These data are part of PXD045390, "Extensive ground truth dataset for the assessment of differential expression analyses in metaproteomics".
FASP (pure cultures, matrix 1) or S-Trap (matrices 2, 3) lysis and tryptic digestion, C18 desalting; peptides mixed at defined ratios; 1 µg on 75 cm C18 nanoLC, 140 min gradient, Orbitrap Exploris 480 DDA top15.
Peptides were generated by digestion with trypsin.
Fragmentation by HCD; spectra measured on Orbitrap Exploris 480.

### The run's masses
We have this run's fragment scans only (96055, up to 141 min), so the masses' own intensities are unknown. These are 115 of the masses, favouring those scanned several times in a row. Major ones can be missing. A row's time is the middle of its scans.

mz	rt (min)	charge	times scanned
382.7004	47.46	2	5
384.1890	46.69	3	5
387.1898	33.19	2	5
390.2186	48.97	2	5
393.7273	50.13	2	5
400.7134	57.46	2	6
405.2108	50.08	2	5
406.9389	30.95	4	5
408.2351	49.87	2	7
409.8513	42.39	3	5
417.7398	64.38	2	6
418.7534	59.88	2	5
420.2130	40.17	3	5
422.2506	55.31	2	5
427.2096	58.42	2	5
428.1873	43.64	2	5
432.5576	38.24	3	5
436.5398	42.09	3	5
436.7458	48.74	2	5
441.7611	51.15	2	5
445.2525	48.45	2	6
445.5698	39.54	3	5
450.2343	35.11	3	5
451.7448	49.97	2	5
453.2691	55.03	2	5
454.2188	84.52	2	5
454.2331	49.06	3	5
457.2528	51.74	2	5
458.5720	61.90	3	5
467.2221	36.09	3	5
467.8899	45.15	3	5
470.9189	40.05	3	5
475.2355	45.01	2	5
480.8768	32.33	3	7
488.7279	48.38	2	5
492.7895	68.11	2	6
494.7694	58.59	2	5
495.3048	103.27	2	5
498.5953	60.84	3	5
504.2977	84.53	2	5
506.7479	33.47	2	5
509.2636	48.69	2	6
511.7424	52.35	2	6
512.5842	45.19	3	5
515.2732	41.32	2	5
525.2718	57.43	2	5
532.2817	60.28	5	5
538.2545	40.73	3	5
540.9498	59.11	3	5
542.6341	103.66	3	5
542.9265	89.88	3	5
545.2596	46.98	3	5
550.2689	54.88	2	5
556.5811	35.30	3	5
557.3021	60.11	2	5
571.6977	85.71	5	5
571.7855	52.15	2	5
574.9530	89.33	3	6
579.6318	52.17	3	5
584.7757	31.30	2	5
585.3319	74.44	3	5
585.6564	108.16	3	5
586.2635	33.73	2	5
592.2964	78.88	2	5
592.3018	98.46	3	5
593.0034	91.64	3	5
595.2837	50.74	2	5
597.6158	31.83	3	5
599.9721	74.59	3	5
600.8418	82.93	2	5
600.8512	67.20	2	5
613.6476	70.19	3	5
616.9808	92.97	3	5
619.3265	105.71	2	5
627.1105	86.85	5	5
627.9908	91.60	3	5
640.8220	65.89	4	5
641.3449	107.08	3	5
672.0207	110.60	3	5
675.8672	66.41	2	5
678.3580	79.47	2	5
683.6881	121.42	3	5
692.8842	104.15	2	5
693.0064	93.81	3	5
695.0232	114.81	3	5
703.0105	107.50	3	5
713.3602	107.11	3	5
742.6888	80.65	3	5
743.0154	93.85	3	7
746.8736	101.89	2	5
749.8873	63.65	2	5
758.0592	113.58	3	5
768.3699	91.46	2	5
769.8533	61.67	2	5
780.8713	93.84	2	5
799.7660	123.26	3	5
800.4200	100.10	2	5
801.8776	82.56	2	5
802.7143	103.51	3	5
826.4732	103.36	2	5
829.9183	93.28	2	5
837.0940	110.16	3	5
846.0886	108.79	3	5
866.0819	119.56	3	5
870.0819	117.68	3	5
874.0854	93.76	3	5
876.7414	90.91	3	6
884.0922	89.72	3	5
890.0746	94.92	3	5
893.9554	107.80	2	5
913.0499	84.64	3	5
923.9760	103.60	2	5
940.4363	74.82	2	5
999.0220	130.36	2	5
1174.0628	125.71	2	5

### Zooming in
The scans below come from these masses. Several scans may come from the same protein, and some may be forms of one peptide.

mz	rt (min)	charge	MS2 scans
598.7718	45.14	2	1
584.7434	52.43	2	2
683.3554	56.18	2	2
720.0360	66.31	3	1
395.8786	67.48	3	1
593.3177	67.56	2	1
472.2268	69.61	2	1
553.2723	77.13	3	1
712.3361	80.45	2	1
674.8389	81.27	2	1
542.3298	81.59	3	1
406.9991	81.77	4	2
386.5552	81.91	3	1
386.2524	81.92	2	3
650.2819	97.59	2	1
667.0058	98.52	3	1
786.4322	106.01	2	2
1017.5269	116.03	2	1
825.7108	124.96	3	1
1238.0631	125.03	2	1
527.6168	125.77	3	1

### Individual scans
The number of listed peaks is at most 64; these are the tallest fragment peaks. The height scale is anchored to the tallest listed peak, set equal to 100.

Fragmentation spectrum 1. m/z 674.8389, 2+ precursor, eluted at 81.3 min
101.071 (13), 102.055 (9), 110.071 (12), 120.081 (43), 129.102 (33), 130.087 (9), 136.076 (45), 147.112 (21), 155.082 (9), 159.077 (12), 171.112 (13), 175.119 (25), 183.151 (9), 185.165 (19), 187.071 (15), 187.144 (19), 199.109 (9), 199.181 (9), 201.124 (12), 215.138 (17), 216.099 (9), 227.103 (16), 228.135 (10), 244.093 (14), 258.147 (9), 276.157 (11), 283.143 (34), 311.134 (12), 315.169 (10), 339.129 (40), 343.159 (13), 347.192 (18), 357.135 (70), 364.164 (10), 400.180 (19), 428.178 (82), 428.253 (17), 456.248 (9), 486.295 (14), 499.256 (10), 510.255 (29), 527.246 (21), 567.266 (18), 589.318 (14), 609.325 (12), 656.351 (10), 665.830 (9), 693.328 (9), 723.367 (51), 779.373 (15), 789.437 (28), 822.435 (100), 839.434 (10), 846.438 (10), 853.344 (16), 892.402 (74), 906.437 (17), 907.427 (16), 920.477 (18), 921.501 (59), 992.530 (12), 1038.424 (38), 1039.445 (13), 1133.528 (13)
Peak labels: 822.44 -> y(7); 428.18 -> b(5); 357.14 -> b(4); 921.50 -> y(8); 723.37 -> y(6); 136.08 -> Y immonium; 339.13 -> b(4)-H2O; 129.10 -> y(1)-H2O; 510.26 -> y(4); 527.25 -> b(6); 147.11 -> y(1); 400.18 -> a(5); 347.19 -> y(3); 171.11 -> int. AV; 101.07 -> Q immonium; 609.33 -> y(5); 992.53 -> y(9); 276.16 -> y(2); 228.14 -> int. GAV; 839.43 -> b(9); 315.17 -> int. SGAV; 665.83 -> precursor-H2O²⁺; 102.06 -> E immonium; 130.09 -> y(1)-NH3; 216.10 -> int. SGA; 258.15 -> y(2)-H2O
Shortlist:
- (-17.03)-QTSGAVVNVYAEK | secure
From: Protease DegQ (degQ, Q1MIA9, Rhizobium johnstonii)

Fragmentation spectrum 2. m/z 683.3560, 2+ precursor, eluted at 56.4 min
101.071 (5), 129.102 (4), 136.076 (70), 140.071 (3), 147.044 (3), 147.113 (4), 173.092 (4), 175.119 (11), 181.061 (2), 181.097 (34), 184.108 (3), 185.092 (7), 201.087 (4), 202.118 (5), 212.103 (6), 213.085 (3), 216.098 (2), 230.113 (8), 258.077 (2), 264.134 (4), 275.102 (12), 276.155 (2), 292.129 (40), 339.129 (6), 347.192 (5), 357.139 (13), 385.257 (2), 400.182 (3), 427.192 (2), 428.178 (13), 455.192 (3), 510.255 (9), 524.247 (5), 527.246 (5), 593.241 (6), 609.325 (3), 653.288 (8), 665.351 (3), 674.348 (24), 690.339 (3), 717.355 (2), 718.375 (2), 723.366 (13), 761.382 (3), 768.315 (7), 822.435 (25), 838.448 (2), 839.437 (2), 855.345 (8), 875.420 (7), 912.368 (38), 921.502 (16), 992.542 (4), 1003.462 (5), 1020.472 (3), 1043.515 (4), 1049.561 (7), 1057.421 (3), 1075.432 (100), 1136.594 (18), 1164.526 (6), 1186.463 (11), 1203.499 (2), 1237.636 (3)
Compared with scan 1, this peptide measures about 17.03 Da heavier. Shared peaks include that scan's y(2), y(3), y(4), y(5), y(6), y(7), y(8) and y(9).
Peak labels: 136.08 -> Y immonium; 822.44 -> y(7); 674.35 -> precursor-H2O²⁺; 1136.59 -> y(11); 921.50 -> y(8); 428.18 -> b(5)-NH3; 723.37 -> y(6); 357.14 -> b(4)-NH3; 510.26 -> y(4); 230.11 -> b(2); 1049.56 -> y(10); 212.10 -> b(2)-H2O; 202.12 -> a(2); 347.19 -> y(3); 101.07 -> a(1); 527.25 -> b(6)-NH3; 992.54 -> y(9); 147.11 -> y(1); 173.09 -> int. AE-CO; 201.09 -> int. AE; 129.10 -> y(1)-H2O; 609.33 -> y(5); 1237.64 -> y(12); 213.09 -> b(2)-NH3; 216.10 -> int. SGA; 276.16 -> y(2); 427.19 -> b(5)-H2O; 838.45 -> b(9)-H2O
Shortlist:
- QTSGAVVNVYAEK | secure
From: Protease DegQ (degQ, Q1MIA9, Rhizobium johnstonii)
Likely also present: YQYGSDESFDR (2+), giving 175.12 -> y(1); 292.13 -> b(2); 455.19 -> b(3); 524.25 -> y(4); 653.29 -> y(5); 768.32 -> y(6); 855.35 -> y(7); 912.37 -> y(8); 1075.43 -> y(9)

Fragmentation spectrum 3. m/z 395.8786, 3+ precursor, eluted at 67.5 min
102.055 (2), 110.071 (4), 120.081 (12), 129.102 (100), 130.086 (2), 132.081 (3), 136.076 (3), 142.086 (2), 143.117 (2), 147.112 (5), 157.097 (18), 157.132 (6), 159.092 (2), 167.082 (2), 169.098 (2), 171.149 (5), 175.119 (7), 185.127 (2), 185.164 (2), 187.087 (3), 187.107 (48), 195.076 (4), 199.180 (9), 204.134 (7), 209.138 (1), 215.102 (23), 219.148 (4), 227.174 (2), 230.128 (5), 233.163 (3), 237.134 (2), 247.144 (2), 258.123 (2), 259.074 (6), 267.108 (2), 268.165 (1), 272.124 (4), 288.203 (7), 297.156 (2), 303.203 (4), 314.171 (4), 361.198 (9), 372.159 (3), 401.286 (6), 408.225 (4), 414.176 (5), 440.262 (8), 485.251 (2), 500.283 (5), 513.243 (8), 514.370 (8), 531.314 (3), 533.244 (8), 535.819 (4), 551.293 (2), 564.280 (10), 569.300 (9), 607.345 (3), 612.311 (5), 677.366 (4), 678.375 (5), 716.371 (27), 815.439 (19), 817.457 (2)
Peak labels: 129.10 -> a(2); 187.11 -> y(2)-NH3; 716.37 -> y(6); 215.10 -> int. VD; 815.44 -> y(7); 157.10 -> b(2); 120.08 -> F immonium; 569.30 -> y(5); 440.26 -> y(4); 513.24 -> int. VFEH; 204.13 -> y(2); 414.18 -> int. FEH; 147.11 -> y(1); 110.07 -> H immonium; 408.23 -> y(7)²⁺; 219.15 -> int. VF-CO; 314.17 -> int. VDV; 303.20 -> y(3); 272.12 -> b(3); 130.09 -> y(1)-NH3; 551.29 -> y(5)-H2O; 247.14 -> int. VF; 237.13 -> int. HV; 102.06 -> E immonium; 267.11 -> int. EH; 209.14 -> int. HV-CO
Shortlist:
- GVDVVFEHVGK | secure
From: Alcohol dehydrogenase (RL2813, Q1MFH1, Rhizobium johnstonii)

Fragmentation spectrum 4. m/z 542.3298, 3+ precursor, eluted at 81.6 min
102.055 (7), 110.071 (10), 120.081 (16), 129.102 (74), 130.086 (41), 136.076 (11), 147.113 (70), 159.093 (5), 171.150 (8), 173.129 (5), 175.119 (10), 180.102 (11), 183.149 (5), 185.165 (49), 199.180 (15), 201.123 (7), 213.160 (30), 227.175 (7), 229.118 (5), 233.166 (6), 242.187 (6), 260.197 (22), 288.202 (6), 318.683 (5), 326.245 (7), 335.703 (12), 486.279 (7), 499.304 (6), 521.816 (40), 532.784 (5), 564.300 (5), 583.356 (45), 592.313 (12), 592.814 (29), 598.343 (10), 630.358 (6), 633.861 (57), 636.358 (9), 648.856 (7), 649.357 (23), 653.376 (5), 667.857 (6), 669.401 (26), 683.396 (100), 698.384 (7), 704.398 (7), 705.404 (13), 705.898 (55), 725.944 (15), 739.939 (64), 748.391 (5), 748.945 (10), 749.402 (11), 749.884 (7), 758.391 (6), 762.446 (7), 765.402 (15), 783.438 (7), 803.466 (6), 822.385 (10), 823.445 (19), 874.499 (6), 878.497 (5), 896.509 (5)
Peak labels: 683.40 -> b(12)²⁺; 129.10 -> y(1)-H2O; 147.11 -> y(1); 739.94 -> b(13)²⁺; 633.86 -> b(11)²⁺; 185.17 -> int. VL-CO; 583.36 -> b(5); 130.09 -> y(1)-NH3; 521.82 -> y(9)²⁺; 213.16 -> int. VL; 260.20 -> y(2); 705.40 -> y(12)-NH3²⁺; 598.34 -> b(10)²⁺; 171.15 -> a(2); 698.38 -> b(6); 201.12 -> int. ID-CO; 242.19 -> y(2)-H2O; 229.12 -> int. ID
Shortlist:
- VVLRDDRIDLAVLK | probable
From: Protease DegQ (degQ, Q1MIA9, Rhizobium johnstonii)

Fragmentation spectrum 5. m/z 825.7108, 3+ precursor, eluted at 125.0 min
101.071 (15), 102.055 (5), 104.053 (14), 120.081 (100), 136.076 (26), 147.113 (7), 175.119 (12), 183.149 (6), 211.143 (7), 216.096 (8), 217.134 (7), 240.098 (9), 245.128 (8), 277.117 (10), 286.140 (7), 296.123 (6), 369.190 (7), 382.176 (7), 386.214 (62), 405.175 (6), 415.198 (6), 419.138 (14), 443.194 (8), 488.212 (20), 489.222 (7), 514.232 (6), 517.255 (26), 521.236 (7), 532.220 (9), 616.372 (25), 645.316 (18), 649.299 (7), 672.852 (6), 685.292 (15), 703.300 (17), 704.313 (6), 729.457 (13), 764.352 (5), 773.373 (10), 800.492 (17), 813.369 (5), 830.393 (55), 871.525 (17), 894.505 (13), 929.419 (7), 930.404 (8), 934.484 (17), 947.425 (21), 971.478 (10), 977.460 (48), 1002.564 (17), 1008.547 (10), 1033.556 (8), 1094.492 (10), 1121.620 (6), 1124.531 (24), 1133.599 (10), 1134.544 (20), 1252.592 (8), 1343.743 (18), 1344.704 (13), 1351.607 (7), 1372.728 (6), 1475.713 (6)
Peak labels: 120.08 -> F immonium; 386.21 -> y(3); 830.39 -> y(7); 977.46 -> y(8); 517.26 -> y(4); 1124.53 -> y(9); 947.43 -> b(9); 488.21 -> int. PFAGD; 645.32 -> y(5); 703.30 -> b(7); 685.29 -> b(7)-H2O; 101.07 -> a(1); 104.05 -> M immonium; 175.12 -> y(1); 1094.49 -> b(10); 773.37 -> y(6); 277.12 -> int. FE; 216.10 -> b(2); 930.40 -> b(9)-NH3; 443.19 -> b(4)-NH3; 1252.59 -> y(10); 245.13 -> int. PF; 369.19 -> y(3)-NH3; 929.42 -> b(9)-H2O; 649.30 -> int. PFFEQ; 217.13 -> int. PF-CO; 521.24 -> int. PFFE; 405.18 -> int. FEQ; 514.23 -> b(5)-NH3; 296.12 -> b(3)-NH3; 813.37 -> y(7)-NH3; 102.06 -> E immonium
Shortlist:
- QSPFAGDPFFEQFFGQQMPNR | secure
From: Protease DegQ (degQ, Q1MIA9, Rhizobium johnstonii)
Likely also present: EGVIGATSQQYPLMMAALGVEAIK (3+), giving 147.11 -> y(1); 286.14 -> b(3); 800.49 -> y(8); 871.53 -> y(9); 971.48 -> b(10); 1002.56 -> y(10); 1133.60 -> y(11); 1134.54 -> b(11); 1343.74 -> y(13); 1475.71 -> b(14)

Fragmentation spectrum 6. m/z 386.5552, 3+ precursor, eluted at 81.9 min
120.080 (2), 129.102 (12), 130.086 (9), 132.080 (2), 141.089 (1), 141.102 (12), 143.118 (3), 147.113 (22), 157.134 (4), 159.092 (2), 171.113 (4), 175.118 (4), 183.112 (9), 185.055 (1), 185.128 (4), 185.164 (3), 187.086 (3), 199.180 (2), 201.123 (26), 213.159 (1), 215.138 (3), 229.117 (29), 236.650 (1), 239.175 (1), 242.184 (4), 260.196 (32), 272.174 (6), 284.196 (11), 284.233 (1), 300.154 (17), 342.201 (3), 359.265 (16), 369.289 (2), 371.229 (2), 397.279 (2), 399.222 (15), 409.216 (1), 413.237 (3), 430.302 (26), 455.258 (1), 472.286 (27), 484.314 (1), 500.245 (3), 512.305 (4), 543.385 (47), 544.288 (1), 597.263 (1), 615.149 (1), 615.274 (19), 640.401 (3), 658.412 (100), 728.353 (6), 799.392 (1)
Peak labels: 658.41 -> y(6); 543.39 -> y(5); 260.20 -> y(2); 229.12 -> int. ID; 430.30 -> y(4); 201.12 -> int. ID-CO; 147.11 -> y(1); 615.27 -> b(5); 300.15 -> int. DLA; 359.27 -> y(3); 399.22 -> int. DLAV; 129.10 -> y(1)-H2O; 284.20 -> int. LAV; 130.09 -> y(1)-NH3; 728.35 -> b(6); 242.18 -> y(2)-H2O; 157.13 -> int. LA-CO; 171.11 -> int. AV; 185.13 -> int. LA; 500.25 -> b(4); 185.16 -> int. VL-CO; 143.12 -> int. AV-CO; 413.24 -> int. IDLA; 640.40 -> y(6)-H2O; 342.20 -> int. IDL; 397.28 -> int. LAVL; 799.39 -> b(7); 213.16 -> int. VL; 597.26 -> b(5)-H2O
Shortlist:
- DDRIDLAVLK | secure
From: Protease DegQ (degQ, Q1MIA9, Rhizobium johnstonii)

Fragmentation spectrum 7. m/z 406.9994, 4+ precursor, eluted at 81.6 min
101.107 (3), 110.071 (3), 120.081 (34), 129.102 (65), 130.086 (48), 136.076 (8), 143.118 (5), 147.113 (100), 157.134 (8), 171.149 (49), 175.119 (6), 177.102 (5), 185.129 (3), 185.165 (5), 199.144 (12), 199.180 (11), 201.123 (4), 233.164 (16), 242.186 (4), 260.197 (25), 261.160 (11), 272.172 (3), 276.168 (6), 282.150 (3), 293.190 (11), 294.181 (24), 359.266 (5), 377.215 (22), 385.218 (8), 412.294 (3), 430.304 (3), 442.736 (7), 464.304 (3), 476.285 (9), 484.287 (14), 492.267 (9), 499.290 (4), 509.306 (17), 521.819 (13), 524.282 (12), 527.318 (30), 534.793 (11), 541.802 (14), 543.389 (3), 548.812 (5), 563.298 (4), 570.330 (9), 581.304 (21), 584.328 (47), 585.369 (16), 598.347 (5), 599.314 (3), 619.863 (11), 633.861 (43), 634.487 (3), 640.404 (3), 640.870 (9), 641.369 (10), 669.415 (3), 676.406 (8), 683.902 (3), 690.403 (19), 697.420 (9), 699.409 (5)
Same neutral mass as scan 4, at another charge and at about the same time. Shared peaks include that scan's b(10)²⁺, b(11)²⁺, y(1), y(2) and y(9)²⁺.
Peak labels: 147.11 -> y(1); 129.10 -> y(1)-H2O; 171.15 -> a(2); 130.09 -> y(1)-NH3; 633.86 -> b(11)²⁺; 260.20 -> y(2); 509.31 -> y(13)³⁺; 541.80 -> b(9)²⁺; 484.29 -> b(8)²⁺; 521.82 -> y(9)²⁺; 199.14 -> b(2); 476.29 -> y(12)³⁺; 570.33 -> y(10)-H2O²⁺; 157.13 -> int. LA-CO; 385.22 -> int. LRD; 598.35 -> b(10)²⁺; 359.27 -> y(3); 430.30 -> y(4); 640.40 -> y(6)-H2O; 101.11 -> K immonium; 185.13 -> int. LA; 464.30 -> y(8)²⁺; 543.39 -> y(5)
Shortlist:
- VVLRDDRIDLAVLK | secure
From: Protease DegQ (degQ, Q1MIA9, Rhizobium johnstonii)
Likely also present: KLGIDLGFTTR (3+), giving 175.12 -> y(1); 242.19 -> b(2); 276.17 -> y(2); 377.22 -> y(3); 412.29 -> b(4); 524.28 -> y(4); 527.32 -> b(5); 581.30 -> y(5)

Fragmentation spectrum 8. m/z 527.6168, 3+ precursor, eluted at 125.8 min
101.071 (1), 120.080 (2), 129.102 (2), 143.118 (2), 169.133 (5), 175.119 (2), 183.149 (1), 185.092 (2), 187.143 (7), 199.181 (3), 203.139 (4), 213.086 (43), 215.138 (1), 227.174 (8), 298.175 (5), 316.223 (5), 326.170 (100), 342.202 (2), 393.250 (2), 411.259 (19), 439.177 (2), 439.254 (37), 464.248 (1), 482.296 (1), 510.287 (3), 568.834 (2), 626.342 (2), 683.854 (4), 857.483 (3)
Peak labels: none made
Shortlist: no reliable match

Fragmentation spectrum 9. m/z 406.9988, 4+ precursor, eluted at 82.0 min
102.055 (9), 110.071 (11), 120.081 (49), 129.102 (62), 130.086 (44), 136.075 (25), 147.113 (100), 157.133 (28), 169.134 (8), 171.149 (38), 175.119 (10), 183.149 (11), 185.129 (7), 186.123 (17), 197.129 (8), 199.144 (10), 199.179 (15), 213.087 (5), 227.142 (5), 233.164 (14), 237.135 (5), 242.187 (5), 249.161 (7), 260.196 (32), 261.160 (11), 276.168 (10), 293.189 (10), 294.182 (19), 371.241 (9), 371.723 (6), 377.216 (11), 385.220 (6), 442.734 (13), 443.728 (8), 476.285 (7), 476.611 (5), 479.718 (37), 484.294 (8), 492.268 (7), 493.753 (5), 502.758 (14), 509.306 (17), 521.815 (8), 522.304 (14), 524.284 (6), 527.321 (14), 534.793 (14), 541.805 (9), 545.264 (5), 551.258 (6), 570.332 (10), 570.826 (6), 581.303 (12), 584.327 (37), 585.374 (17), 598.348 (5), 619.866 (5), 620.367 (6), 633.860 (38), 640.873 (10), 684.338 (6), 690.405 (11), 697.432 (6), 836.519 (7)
Same neutral mass as scan 4, in a different charge state and at about the same time. Shared peaks include scan 4's b(10)²⁺, b(11)²⁺, y(1), y(2) and y(9)²⁺.
Peak labels: 147.11 -> y(1); 129.10 -> y(1)-H2O; 130.09 -> y(1)-NH3; 171.15 -> a(2); 633.86 -> b(11)²⁺; 260.20 -> y(2); 509.31 -> y(13)³⁺; 199.14 -> b(2); 541.81 -> b(9)²⁺; 484.29 -> b(8)²⁺; 521.82 -> y(9)²⁺; 476.29 -> y(12)³⁺; 385.22 -> int. LRD; 598.35 -> b(10)²⁺
Shortlist:
- VVLRDDRIDLAVLK | secure
From: Protease DegQ (degQ, Q1MIA9, Rhizobium johnstonii)
Likely also present: KLGIDLGFTTR (3+), giving 175.12 -> y(1); 242.19 -> b(2); 276.17 -> y(2); 377.22 -> y(3); 524.28 -> y(4); 527.32 -> b(5); 581.30 -> y(5)

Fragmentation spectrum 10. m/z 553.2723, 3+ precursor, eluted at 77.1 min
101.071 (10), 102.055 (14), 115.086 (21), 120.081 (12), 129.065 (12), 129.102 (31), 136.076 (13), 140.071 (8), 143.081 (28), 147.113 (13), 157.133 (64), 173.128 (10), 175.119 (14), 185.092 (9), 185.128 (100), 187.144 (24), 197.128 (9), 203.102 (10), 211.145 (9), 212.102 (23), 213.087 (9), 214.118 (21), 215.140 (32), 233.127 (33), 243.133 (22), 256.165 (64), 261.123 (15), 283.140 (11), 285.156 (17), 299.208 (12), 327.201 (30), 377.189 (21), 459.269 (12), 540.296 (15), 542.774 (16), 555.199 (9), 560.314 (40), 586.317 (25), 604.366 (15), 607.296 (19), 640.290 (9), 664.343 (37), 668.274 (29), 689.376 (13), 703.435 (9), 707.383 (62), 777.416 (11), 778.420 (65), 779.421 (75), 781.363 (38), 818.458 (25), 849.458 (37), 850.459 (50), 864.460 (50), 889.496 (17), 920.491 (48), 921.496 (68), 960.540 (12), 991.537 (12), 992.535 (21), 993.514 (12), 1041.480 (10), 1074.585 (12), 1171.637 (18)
Peak labels: 607.30 -> y(10)²⁺; 542.77 -> y(9)²⁺; 540.30 -> y(4); 102.06 -> a(1); 175.12 -> y(1); 120.08 -> F immonium; 203.10 -> a(2); 213.09 -> b(2)-H2O
Shortlist:
- ETTLETAEDKAFFR | probable
From: Helix-turn-helix transcriptional regulatory protein (RL2180, Q1MH94, Rhizobium johnstonii)
Likely also present: AGEC(+57.02)HLIPYPNAADVSELKK (4+), giving 129.07 -> b(2); 147.11 -> y(1); 555.20 -> b(5); 604.37 -> y(5); 703.44 -> y(6); 781.36 -> b(7); 818.46 -> y(7); 889.50 -> y(8); 960.54 -> y(9); 1041.48 -> b(9); 1074.59 -> y(10); 1171.64 -> y(11)

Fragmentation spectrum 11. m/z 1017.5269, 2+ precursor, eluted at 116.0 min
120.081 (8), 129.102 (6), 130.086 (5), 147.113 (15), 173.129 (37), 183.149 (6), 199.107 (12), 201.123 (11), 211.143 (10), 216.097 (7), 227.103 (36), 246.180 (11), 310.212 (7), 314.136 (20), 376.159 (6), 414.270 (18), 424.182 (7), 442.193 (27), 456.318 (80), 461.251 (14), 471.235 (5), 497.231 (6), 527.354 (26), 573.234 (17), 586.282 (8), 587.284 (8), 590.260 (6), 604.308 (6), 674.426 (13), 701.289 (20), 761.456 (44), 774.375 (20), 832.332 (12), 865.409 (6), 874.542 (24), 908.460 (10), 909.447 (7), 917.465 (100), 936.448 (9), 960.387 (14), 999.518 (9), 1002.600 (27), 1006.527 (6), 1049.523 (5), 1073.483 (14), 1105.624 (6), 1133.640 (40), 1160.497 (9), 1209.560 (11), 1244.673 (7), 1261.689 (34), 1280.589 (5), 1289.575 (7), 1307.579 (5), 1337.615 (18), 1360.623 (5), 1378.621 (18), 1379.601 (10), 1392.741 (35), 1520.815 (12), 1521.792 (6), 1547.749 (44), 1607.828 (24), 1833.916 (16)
Peak labels: 917.47 -> y(16)²⁺; 456.32 -> y(4); 761.46 -> y(7); 1133.64 -> y(10); 173.13 -> a(2); 227.10 -> int. PE; 1392.74 -> y(12); 1261.69 -> y(11); 442.19 -> int. PESQ; 1002.60 -> y(9); 527.35 -> y(5); 1607.83 -> y(14); 874.54 -> y(8); 314.14 -> int. PES; 701.29 -> int. PESQMQ; 573.23 -> int. PESQM; 1833.92 -> y(16); 147.11 -> y(1); 674.43 -> y(6); 199.11 -> int. PE-CO; 1520.82 -> y(13); 246.18 -> y(2); 201.12 -> b(2); 908.46 -> y(16)-H2O²⁺; 211.14 -> int. PL; 1160.50 -> b(10); 120.08 -> F immonium; 310.21 -> int. PLV; 216.10 -> int. SQ; 1244.67 -> y(11)-NH3; 129.10 -> y(1)-H2O; 183.15 -> int. PL-CO; 130.09 -> y(1)-NH3; 1360.62 -> b(12)
Shortlist:
- TVPESQMQMQLSFAPLVK | secure
From: Protease DegQ (degQ, Q1MIA9, Rhizobium johnstonii)
Likely also present: GIGGGFPLGAC(+57.02)LATAEAASGMK (2+), giving 865.41 -> y(9); 936.45 -> y(10); 1049.52 -> y(11); 1209.56 -> y(12); 1280.59 -> y(13); 1337.62 -> y(14); 1547.75 -> y(16)

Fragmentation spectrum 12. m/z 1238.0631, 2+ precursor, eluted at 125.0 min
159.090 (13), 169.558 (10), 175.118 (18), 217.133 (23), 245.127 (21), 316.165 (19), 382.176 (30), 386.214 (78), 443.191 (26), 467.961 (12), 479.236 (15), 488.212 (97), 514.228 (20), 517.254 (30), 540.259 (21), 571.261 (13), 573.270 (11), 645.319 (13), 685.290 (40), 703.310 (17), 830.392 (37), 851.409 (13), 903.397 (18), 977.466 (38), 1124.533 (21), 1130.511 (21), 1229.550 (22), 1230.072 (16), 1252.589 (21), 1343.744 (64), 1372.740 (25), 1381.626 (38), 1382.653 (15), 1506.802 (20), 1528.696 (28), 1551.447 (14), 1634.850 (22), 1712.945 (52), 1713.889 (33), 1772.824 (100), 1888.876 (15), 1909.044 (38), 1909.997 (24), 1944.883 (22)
The same neutral mass as scan 5, at another charge and at about the same time. Recurring here: that scan's y(1), y(3), y(4), y(5), y(7), y(8), y(9) and y(10).
Peak labels: 1772.82 -> y(14); 488.21 -> int. PFAGD; 386.21 -> y(3); 685.29 -> b(7)-H2O; 977.47 -> y(8); 1381.63 -> y(11); 830.39 -> y(7); 517.25 -> y(4); 1528.70 -> y(12); 443.19 -> b(4)-NH3; 217.13 -> int. PF-CO; 1229.55 -> precursor-NH3²⁺; 1944.88 -> y(16); 1124.53 -> y(9); 1252.59 -> y(10); 245.13 -> int. PF; 1130.51 -> y(19)²⁺; 514.23 -> b(5)-NH3; 316.17 -> int. PFA; 175.12 -> y(1); 703.31 -> b(7); 645.32 -> y(5); 571.26 -> b(6)-NH3
Shortlist:
- QSPFAGDPFFEQFFGQQMPNR | secure
From: Protease DegQ (degQ, Q1MIA9, Rhizobium johnstonii)

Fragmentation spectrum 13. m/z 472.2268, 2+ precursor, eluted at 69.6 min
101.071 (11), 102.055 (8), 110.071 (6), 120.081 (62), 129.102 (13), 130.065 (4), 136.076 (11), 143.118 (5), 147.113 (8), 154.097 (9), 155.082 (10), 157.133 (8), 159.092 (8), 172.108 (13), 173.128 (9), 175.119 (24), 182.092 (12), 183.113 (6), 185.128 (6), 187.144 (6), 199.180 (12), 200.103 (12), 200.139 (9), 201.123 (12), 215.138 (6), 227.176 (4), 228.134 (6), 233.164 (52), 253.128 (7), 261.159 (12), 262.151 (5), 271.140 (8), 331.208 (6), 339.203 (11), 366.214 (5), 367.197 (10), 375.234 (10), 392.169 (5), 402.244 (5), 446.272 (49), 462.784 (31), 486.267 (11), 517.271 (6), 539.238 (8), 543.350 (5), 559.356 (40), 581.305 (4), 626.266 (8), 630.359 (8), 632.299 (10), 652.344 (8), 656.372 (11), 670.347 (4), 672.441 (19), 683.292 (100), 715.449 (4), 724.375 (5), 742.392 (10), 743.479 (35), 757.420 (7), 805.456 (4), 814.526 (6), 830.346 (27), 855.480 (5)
Peak labels: 683.29 -> y(6); 120.08 -> F immonium; 233.16 -> a(2); 175.12 -> y(1); 261.16 -> b(2); 626.27 -> y(5); 539.24 -> y(4); 392.17 -> y(3)
Shortlist:
- LFGSFGC(+57.02)R | secure
From: Alcohol dehydrogenase (RL2813, Q1MFH1, Rhizobium johnstonii)
Likely also present: QAALIALSR (2+), giving 200.10 -> b(2); 262.15 -> y(2); 271.14 -> b(3); 375.23 -> y(3); 446.27 -> y(4); 559.36 -> y(5); 672.44 -> y(6); 743.48 -> y(7)

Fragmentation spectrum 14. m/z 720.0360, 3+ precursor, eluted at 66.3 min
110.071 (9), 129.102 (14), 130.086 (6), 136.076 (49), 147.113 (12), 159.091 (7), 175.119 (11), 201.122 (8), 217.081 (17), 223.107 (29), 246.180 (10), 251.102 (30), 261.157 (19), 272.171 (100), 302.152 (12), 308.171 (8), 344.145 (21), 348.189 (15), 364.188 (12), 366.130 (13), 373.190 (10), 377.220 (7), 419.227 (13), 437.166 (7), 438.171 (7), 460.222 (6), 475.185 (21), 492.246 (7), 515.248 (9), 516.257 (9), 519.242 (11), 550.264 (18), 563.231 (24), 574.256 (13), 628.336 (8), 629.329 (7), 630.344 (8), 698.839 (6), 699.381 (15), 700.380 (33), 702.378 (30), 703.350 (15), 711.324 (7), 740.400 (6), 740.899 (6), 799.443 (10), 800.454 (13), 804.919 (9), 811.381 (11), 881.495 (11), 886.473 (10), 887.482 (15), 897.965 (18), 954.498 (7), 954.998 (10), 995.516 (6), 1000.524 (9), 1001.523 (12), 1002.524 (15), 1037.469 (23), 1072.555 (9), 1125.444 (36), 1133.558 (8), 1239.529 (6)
Peak labels: 136.08 -> Y immonium; 251.10 -> b(2); 223.11 -> a(2); 897.97 -> y(15)²⁺; 550.26 -> b(4); 129.10 -> y(1)-H2O; 147.11 -> y(1); 364.19 -> b(3); 881.50 -> y(8); 955.00 -> y(16)²⁺+i; 804.92 -> y(14)²⁺; 159.09 -> W immonium; 954.50 -> y(16)²⁺; 740.90 -> y(13)²⁺+i; 995.52 -> y(9); 740.40 -> y(13)²⁺; 130.09 -> y(1)-NH3
Shortlist:
- SYIWELENKNPPRPSAEK | probable
From: Helix-turn-helix transcriptional regulatory protein (RL2180, Q1MH94, Rhizobium johnstonii)

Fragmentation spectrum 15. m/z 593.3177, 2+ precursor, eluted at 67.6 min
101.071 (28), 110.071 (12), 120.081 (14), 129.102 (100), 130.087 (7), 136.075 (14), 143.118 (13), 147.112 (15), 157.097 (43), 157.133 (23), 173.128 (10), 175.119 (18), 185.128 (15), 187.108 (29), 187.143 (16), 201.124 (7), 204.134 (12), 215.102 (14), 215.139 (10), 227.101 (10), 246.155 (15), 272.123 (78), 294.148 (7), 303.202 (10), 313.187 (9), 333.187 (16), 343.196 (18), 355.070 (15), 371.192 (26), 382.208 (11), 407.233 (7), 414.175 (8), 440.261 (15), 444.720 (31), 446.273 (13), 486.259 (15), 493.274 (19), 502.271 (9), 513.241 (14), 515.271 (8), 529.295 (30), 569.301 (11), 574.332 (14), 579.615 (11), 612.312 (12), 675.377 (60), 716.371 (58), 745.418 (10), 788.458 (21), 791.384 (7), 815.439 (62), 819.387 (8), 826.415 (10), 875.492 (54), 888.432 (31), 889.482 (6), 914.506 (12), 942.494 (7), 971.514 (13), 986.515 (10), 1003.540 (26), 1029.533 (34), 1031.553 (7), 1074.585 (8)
Same neutral mass as scan 3, in a different charge state and at about the same time. The peaks in common include that scan's b(3), y(1), y(2), y(3), y(4), y(5), y(6) and y(7).
Peak labels: 129.10 -> a(2); 272.12 -> b(3); 815.44 -> y(7); 716.37 -> y(6); 157.10 -> b(2); 1029.53 -> y(9); 187.11 -> y(2)-NH3; 371.19 -> b(4); 343.20 -> a(4); 440.26 -> y(4); 147.11 -> y(1); 513.24 -> int. VFEH; 215.10 -> int. VD; 120.08 -> F immonium; 204.13 -> y(2); 110.07 -> H immonium; 914.51 -> y(8); 569.30 -> y(5); 303.20 -> y(3); 414.18 -> int. FEH; 515.27 -> y(9)²⁺; 130.09 -> y(1)-NH3
Shortlist:
- GVDVVFEHVGK | secure
From: Alcohol dehydrogenase (RL2813, Q1MFH1, Rhizobium johnstonii)

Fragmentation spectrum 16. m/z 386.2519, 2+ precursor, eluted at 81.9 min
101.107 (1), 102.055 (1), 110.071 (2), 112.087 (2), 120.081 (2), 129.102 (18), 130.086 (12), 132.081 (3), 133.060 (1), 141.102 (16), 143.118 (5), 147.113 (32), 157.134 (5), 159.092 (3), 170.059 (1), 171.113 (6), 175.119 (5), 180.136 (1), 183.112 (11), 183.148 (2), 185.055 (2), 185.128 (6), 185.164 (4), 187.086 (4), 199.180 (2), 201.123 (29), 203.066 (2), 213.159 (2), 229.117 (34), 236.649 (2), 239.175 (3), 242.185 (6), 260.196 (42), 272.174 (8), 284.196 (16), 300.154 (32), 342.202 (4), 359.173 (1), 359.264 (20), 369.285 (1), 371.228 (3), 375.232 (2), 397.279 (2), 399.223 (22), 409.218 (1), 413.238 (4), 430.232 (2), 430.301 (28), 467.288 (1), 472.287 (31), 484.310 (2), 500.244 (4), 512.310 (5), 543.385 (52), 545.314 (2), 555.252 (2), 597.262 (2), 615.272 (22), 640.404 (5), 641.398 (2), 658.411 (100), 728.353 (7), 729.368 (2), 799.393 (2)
Compared with scan 6, the neutral mass is about 386.15 Da lighter. The peaks in common include scan 6's y(1), y(2), y(3), y(4), y(5) and y(6). Shifted by that mass: scan 6's b(5) to 229.12 (b(2) here), b(6) to 342.20 (b(3) here), b(7) to 413.24 (b(4) here).
Peak labels: 658.41 -> y(6); 543.39 -> y(5); 260.20 -> y(2); 229.12 -> b(2); 147.11 -> y(1); 300.15 -> int. DLA; 201.12 -> a(2); 430.30 -> y(4); 399.22 -> int. DLAV; 359.26 -> y(3); 129.10 -> y(1)-H2O; 284.20 -> int. LAV; 130.09 -> y(1)-NH3; 185.13 -> int. LA; 171.11 -> int. AV; 242.19 -> y(2)-H2O; 512.31 -> b(5); 143.12 -> int. AV-CO; 640.40 -> y(6)-H2O; 157.13 -> int. LA-CO; 342.20 -> b(3); 185.16 -> int. VL-CO; 413.24 -> b(4); 213.16 -> int. VL; 397.28 -> int. LAVL; 484.31 -> a(5); 101.11 -> K immonium
Shortlist:
- IDLAVLK | probable
From: Protease DegQ (degQ, Q1MIA9, Rhizobium johnstonii)

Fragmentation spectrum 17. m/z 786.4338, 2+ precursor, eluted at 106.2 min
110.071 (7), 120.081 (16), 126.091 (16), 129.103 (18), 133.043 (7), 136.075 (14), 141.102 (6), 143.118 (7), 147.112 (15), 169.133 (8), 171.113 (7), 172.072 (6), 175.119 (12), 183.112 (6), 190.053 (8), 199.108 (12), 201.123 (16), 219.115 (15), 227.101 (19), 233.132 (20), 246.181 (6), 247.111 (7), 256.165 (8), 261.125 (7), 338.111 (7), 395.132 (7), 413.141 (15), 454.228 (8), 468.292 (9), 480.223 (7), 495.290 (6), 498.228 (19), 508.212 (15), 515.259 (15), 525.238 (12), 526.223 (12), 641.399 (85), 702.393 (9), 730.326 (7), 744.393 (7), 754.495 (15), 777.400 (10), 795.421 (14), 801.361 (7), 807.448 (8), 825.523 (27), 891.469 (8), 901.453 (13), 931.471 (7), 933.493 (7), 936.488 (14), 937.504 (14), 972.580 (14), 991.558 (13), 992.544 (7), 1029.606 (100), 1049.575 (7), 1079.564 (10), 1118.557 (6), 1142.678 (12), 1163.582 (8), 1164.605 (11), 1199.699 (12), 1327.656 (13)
Peak labels: 1029.61 -> y(10); 641.40 -> y(6); 825.52 -> y(8); 129.10 -> y(1)-H2O; 120.08 -> F immonium; 754.50 -> y(7); 413.14 -> b(6)-NH3; 147.11 -> y(1); 972.58 -> y(9); 525.24 -> b(7)-H2O; 526.22 -> b(7)-NH3; 1199.70 -> y(12); 1142.68 -> y(11); 143.12 -> int. GI-CO; 730.33 -> b(9)-NH3; 801.36 -> b(10)-NH3; 171.11 -> int. GI; 931.47 -> b(11); 246.18 -> y(2); 172.07 -> b(3); 495.29 -> int. PANLV
Shortlist:
- GGGSNGIGFAIPANLVK | secure
From: Protease DegQ (degQ, Q1MIA9, Rhizobium johnstonii)
Likely also present: M(+15.99)VYDSFIAYPVPR (2+), giving 175.12 -> y(1); 247.11 -> b(2); 468.29 -> y(4); 702.39 -> y(6); 1049.58 -> y(9); 1164.61 -> y(10)

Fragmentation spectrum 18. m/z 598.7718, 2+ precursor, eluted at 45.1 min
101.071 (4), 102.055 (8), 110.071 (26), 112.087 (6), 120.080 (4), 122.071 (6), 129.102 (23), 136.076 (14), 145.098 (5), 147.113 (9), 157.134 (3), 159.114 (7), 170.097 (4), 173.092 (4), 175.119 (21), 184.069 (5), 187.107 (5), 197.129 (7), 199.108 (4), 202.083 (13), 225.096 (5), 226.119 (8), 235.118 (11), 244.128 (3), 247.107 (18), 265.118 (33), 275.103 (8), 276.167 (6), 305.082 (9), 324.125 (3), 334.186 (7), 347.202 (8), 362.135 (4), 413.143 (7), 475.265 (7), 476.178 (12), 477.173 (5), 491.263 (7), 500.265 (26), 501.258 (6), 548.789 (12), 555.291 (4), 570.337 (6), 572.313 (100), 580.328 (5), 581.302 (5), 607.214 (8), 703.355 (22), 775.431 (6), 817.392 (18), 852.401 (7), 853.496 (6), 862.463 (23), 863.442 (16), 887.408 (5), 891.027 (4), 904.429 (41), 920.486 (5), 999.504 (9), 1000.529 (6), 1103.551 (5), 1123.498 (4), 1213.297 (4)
Peak labels: 572.31 -> y(5); 904.43 -> y(8); 265.12 -> a(2); 703.36 -> y(6); 175.12 -> y(1); 817.39 -> y(7); 136.08 -> Y immonium; 202.08 -> int. SN; 476.18 -> b(4)-H2O; 607.21 -> b(5)-H2O; 347.20 -> y(3); 275.10 -> b(2)-H2O; 226.12 -> int. PQ; 102.06 -> a(1); 475.27 -> y(4); 276.17 -> y(2); 112.09 -> R-NH3 immonium; 887.41 -> y(8)-NH3; 145.10 -> int. AT-CO; 555.29 -> y(5)-NH3; 362.14 -> b(3)-H2O; 173.09 -> int. AT; 101.07 -> Q immonium
Shortlist:
- EYSNMPQATR | secure
From: Helix-turn-helix transcriptional regulatory protein (RL2180, Q1MH94, Rhizobium johnstonii)

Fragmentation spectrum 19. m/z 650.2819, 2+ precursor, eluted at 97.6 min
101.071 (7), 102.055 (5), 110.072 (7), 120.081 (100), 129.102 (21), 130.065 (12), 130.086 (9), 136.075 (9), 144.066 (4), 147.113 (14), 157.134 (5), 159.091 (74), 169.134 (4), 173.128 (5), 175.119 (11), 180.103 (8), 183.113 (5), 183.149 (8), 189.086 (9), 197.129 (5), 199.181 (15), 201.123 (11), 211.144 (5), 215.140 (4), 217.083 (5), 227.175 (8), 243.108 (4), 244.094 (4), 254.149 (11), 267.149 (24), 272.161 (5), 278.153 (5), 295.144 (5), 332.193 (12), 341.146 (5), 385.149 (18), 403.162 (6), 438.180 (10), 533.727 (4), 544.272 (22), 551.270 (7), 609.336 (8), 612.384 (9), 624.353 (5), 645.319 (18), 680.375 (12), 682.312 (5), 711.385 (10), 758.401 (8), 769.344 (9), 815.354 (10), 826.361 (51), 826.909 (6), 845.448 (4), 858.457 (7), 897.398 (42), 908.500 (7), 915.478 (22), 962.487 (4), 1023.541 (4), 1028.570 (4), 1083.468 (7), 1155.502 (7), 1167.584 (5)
Peak labels: 159.09 -> W immonium; 826.36 -> y(7); 897.40 -> y(8); 129.10 -> y(1)-H2O; 385.15 -> b(3)-H2O; 147.11 -> y(1); 438.18 -> y(3); 189.09 -> a(2); 769.34 -> y(6); 130.09 -> y(1)-NH3; 1083.47 -> y(9); 551.27 -> y(4); 403.16 -> b(3); 217.08 -> b(2); 278.15 -> y(2); 682.31 -> y(5); 533.73 -> y(9)-NH3²⁺
Shortlist:
- DTWAGSMLC(+57.02)MK | secure
From: Alcohol dehydrogenase (RL2813, Q1MFH1, Rhizobium johnstonii)

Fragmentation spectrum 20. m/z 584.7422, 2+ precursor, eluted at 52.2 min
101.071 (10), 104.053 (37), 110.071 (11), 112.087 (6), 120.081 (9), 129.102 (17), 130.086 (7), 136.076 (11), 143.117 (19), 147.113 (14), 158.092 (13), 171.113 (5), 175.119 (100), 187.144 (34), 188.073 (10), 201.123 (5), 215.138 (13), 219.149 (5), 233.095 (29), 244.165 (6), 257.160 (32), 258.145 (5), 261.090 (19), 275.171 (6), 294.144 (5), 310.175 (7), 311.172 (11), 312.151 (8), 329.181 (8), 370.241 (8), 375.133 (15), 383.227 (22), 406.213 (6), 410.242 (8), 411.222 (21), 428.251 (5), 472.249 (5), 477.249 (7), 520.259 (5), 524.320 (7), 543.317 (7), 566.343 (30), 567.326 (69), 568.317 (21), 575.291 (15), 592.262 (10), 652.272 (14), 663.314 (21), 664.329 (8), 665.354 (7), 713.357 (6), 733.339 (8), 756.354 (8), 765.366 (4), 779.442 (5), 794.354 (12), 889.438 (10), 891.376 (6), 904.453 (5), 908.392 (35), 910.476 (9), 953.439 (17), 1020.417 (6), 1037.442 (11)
Peak labels: 104.05 -> M immonium; 908.39 -> y(8); 257.16 -> y(2)-H2O; 233.10 -> a(2); 663.31 -> y(6); 261.09 -> b(2); 129.10 -> y(1)-H2O; 375.13 -> b(3); 147.11 -> y(1); 794.35 -> y(7); 1037.44 -> y(9); 101.07 -> Q immonium; 477.25 -> y(4); 130.09 -> y(1)-NH3; 275.17 -> y(2); 406.21 -> y(3); 891.38 -> y(8)-NH3; 1020.42 -> y(9)-NH3; 258.15 -> y(2)-NH3
Shortlist:
- MENMADAMQK | secure
From: Alcohol dehydrogenase (RL2813, Q1MFH1, Rhizobium johnstonii)

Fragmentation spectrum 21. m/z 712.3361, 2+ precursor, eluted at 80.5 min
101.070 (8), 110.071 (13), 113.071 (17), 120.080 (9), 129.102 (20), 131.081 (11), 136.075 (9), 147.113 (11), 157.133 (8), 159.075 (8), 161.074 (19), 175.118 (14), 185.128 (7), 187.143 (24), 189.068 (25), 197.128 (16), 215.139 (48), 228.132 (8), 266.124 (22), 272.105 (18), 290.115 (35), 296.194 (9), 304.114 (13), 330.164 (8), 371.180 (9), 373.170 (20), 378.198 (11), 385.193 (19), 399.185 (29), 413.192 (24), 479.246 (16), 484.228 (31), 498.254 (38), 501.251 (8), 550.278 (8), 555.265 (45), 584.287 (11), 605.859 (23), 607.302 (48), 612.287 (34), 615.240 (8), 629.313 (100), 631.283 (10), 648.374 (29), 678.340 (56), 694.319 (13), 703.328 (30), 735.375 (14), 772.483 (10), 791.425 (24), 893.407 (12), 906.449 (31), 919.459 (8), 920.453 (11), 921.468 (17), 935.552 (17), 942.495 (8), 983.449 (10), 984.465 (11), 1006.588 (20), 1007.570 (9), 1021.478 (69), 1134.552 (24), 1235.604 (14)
Peak labels: 1021.48 -> y(11); 678.34 -> y(8); 607.30 -> y(7); 290.12 -> b(3); 906.45 -> y(10); 703.33 -> precursor-H2O²⁺; 189.07 -> b(2); 791.43 -> y(9); 1134.55 -> y(12); 129.10 -> y(1)-H2O; 385.19 -> b(4)-H2O; 161.07 -> a(2); 272.11 -> b(3)-H2O; 479.25 -> y(5); 1235.60 -> y(13); 147.11 -> y(1); 378.20 -> y(4); 615.24 -> b(6)-H2O; 550.28 -> y(6); 330.16 -> int. TLD
Shortlist:
- GMTLDDLAGATGSSK | secure
From: Helix-turn-helix transcriptional regulatory protein (RL2180, Q1MH94, Rhizobium johnstonii)

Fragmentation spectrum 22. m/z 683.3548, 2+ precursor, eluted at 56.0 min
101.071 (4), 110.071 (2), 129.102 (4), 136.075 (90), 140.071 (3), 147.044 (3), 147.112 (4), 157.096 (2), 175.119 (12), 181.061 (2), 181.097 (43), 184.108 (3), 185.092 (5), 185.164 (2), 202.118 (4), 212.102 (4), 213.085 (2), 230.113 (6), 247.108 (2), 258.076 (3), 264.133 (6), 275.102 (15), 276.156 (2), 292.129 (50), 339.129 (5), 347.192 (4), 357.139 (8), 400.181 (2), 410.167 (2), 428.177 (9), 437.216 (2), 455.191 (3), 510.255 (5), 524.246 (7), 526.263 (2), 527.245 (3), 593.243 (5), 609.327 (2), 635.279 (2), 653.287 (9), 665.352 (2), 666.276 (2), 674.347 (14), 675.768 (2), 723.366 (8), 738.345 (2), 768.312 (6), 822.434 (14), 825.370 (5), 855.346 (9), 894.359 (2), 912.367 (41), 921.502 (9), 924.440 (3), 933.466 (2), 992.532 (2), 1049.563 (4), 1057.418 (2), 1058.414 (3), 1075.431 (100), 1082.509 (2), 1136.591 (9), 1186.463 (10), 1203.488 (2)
Same precursor as scan 2 and at about the same time. The peaks in common include that scan's y(4), y(5), y(6), y(7), y(8), y(9), y(10) and y(11).
Peak labels: 136.08 -> Y immonium; 822.43 -> y(7); 674.35 -> precursor-H2O²⁺; 428.18 -> b(5)-NH3; 1136.59 -> y(11); 921.50 -> y(8); 723.37 -> y(6); 357.14 -> b(4)-NH3; 230.11 -> b(2); 510.26 -> y(4); 129.10 -> y(1)-H2O; 212.10 -> b(2)-H2O; 101.07 -> a(1); 147.11 -> y(1); 347.19 -> y(3); 202.12 -> a(2); 1049.56 -> y(10); 527.25 -> b(6)-NH3; 992.53 -> y(9); 609.33 -> y(5); 276.16 -> y(2); 213.09 -> b(2)-NH3; 526.26 -> b(6)-H2O
Shortlist:
- QTSGAVVNVYAEK | secure
From: Protease DegQ (degQ, Q1MIA9, Rhizobium johnstonii)
Likely also present: YQYGSDESFDR (2+), giving 175.12 -> y(1); 292.13 -> b(2); 437.22 -> y(3); 455.19 -> b(3); 524.25 -> y(4); 653.29 -> y(5); 768.31 -> y(6); 855.35 -> y(7); 912.37 -> y(8); 1075.43 -> y(9); 1203.49 -> y(10)

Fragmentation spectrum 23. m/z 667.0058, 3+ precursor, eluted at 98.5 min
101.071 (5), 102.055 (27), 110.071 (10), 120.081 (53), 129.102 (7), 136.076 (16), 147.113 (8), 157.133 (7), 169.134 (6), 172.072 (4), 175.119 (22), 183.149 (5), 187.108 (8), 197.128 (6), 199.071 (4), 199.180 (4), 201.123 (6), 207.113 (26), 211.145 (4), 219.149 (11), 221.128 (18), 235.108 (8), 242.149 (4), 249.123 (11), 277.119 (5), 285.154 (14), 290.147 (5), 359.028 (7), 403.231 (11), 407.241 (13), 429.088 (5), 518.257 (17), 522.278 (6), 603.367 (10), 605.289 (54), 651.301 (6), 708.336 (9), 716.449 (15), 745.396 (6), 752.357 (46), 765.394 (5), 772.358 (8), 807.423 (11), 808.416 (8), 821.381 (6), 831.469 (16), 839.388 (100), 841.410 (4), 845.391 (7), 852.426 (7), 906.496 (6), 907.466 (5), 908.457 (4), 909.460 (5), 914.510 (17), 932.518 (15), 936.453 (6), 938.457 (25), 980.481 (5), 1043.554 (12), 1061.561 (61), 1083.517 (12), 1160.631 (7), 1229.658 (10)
Peak labels: 839.39 -> y(7); 1061.56 -> b(10); 605.29 -> y(5); 120.08 -> F immonium; 752.36 -> y(6); 102.06 -> E immonium; 207.11 -> int. SF-CO; 938.46 -> y(8); 175.12 -> y(1); 914.51 -> b(9)-H2O; 518.26 -> y(4); 831.47 -> b(8); 932.52 -> b(9); 716.45 -> b(7); 407.24 -> b(4); 1043.55 -> b(10)-H2O; 403.23 -> y(3); 603.37 -> b(6); 1229.66 -> b(12)-H2O; 110.07 -> H immonium; 187.11 -> int. VS; 235.11 -> int. SF; 1160.63 -> b(11); 522.28 -> b(10)-H2O²⁺; 197.13 -> int. PV; 169.13 -> int. PV-CO; 821.38 -> y(7)-H2O; 290.15 -> y(2)
Shortlist:
- GLVHPVIDTEVSFSDIDR | secure
From: Alcohol dehydrogenase (RL2813, Q1MFH1, Rhizobium johnstonii)

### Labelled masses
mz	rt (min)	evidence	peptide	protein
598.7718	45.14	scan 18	EYSNMPQATR	Helix-turn-helix transcriptional regulatory protein (Q1MH94)
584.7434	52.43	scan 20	MENMADAMQK	Alcohol dehydrogenase (Q1MFH1)
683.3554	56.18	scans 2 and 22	QTSGAVVNVYAEK	degQ
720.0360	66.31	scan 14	SYIWELENKNPPRPSAEK	Helix-turn-helix transcriptional regulatory protein (Q1MH94)
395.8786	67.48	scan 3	GVDVVFEHVGK	Alcohol dehydrogenase (Q1MFH1)
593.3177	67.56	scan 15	GVDVVFEHVGK	Alcohol dehydrogenase (Q1MFH1)
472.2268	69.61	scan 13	LFGSFGC(+57.02)R	Alcohol dehydrogenase (Q1MFH1)
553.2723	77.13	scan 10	ETTLETAEDKAFFR	Helix-turn-helix transcriptional regulatory protein (Q1MH94)
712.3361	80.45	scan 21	GMTLDDLAGATGSSK	Helix-turn-helix transcriptional regulatory protein (Q1MH94)
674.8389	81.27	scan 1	(-17.03)-QTSGAVVNVYAEK	degQ
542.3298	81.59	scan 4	VVLRDDRIDLAVLK	degQ
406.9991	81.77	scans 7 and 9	VVLRDDRIDLAVLK	degQ
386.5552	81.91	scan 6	DDRIDLAVLK	degQ
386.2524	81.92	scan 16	IDLAVLK	degQ
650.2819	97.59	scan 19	DTWAGSMLC(+57.02)MK	Alcohol dehydrogenase (Q1MFH1)
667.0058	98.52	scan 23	GLVHPVIDTEVSFSDIDR	Alcohol dehydrogenase (Q1MFH1)
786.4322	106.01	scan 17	GGGSNGIGFAIPANLVK	degQ
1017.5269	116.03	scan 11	TVPESQMQMQLSFAPLVK	degQ
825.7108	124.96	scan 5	QSPFAGDPFFEQFFGQQMPNR	degQ
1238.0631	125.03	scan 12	QSPFAGDPFFEQFFGQQMPNR	degQ
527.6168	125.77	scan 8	unknown	-

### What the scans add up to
- Scans 1, 2, 4, 5, 6, 7, 9, 11, 12, 16, 17 and 22: 7 peptides of Protease DegQ (degQ, Q1MIA9, Rhizobium johnstonii). These scans cover residues 30-60, 65-85, 131-144 and 236-252 of its 467 residues.
- Scans 3, 13, 15, 19, 20 and 23: 5 peptides of Alcohol dehydrogenase (RL2813, Q1MFH1, Rhizobium johnstonii). These scans cover residues 234-255, 285-302 and 306-323 of its 342 residues.
- Scans 10, 14, 18 and 21: 4 peptides of Helix-turn-helix transcriptional regulatory protein (RL2180, Q1MH94, Rhizobium johnstonii). These scans cover residues 18-50 and 69-92 of its 108 residues.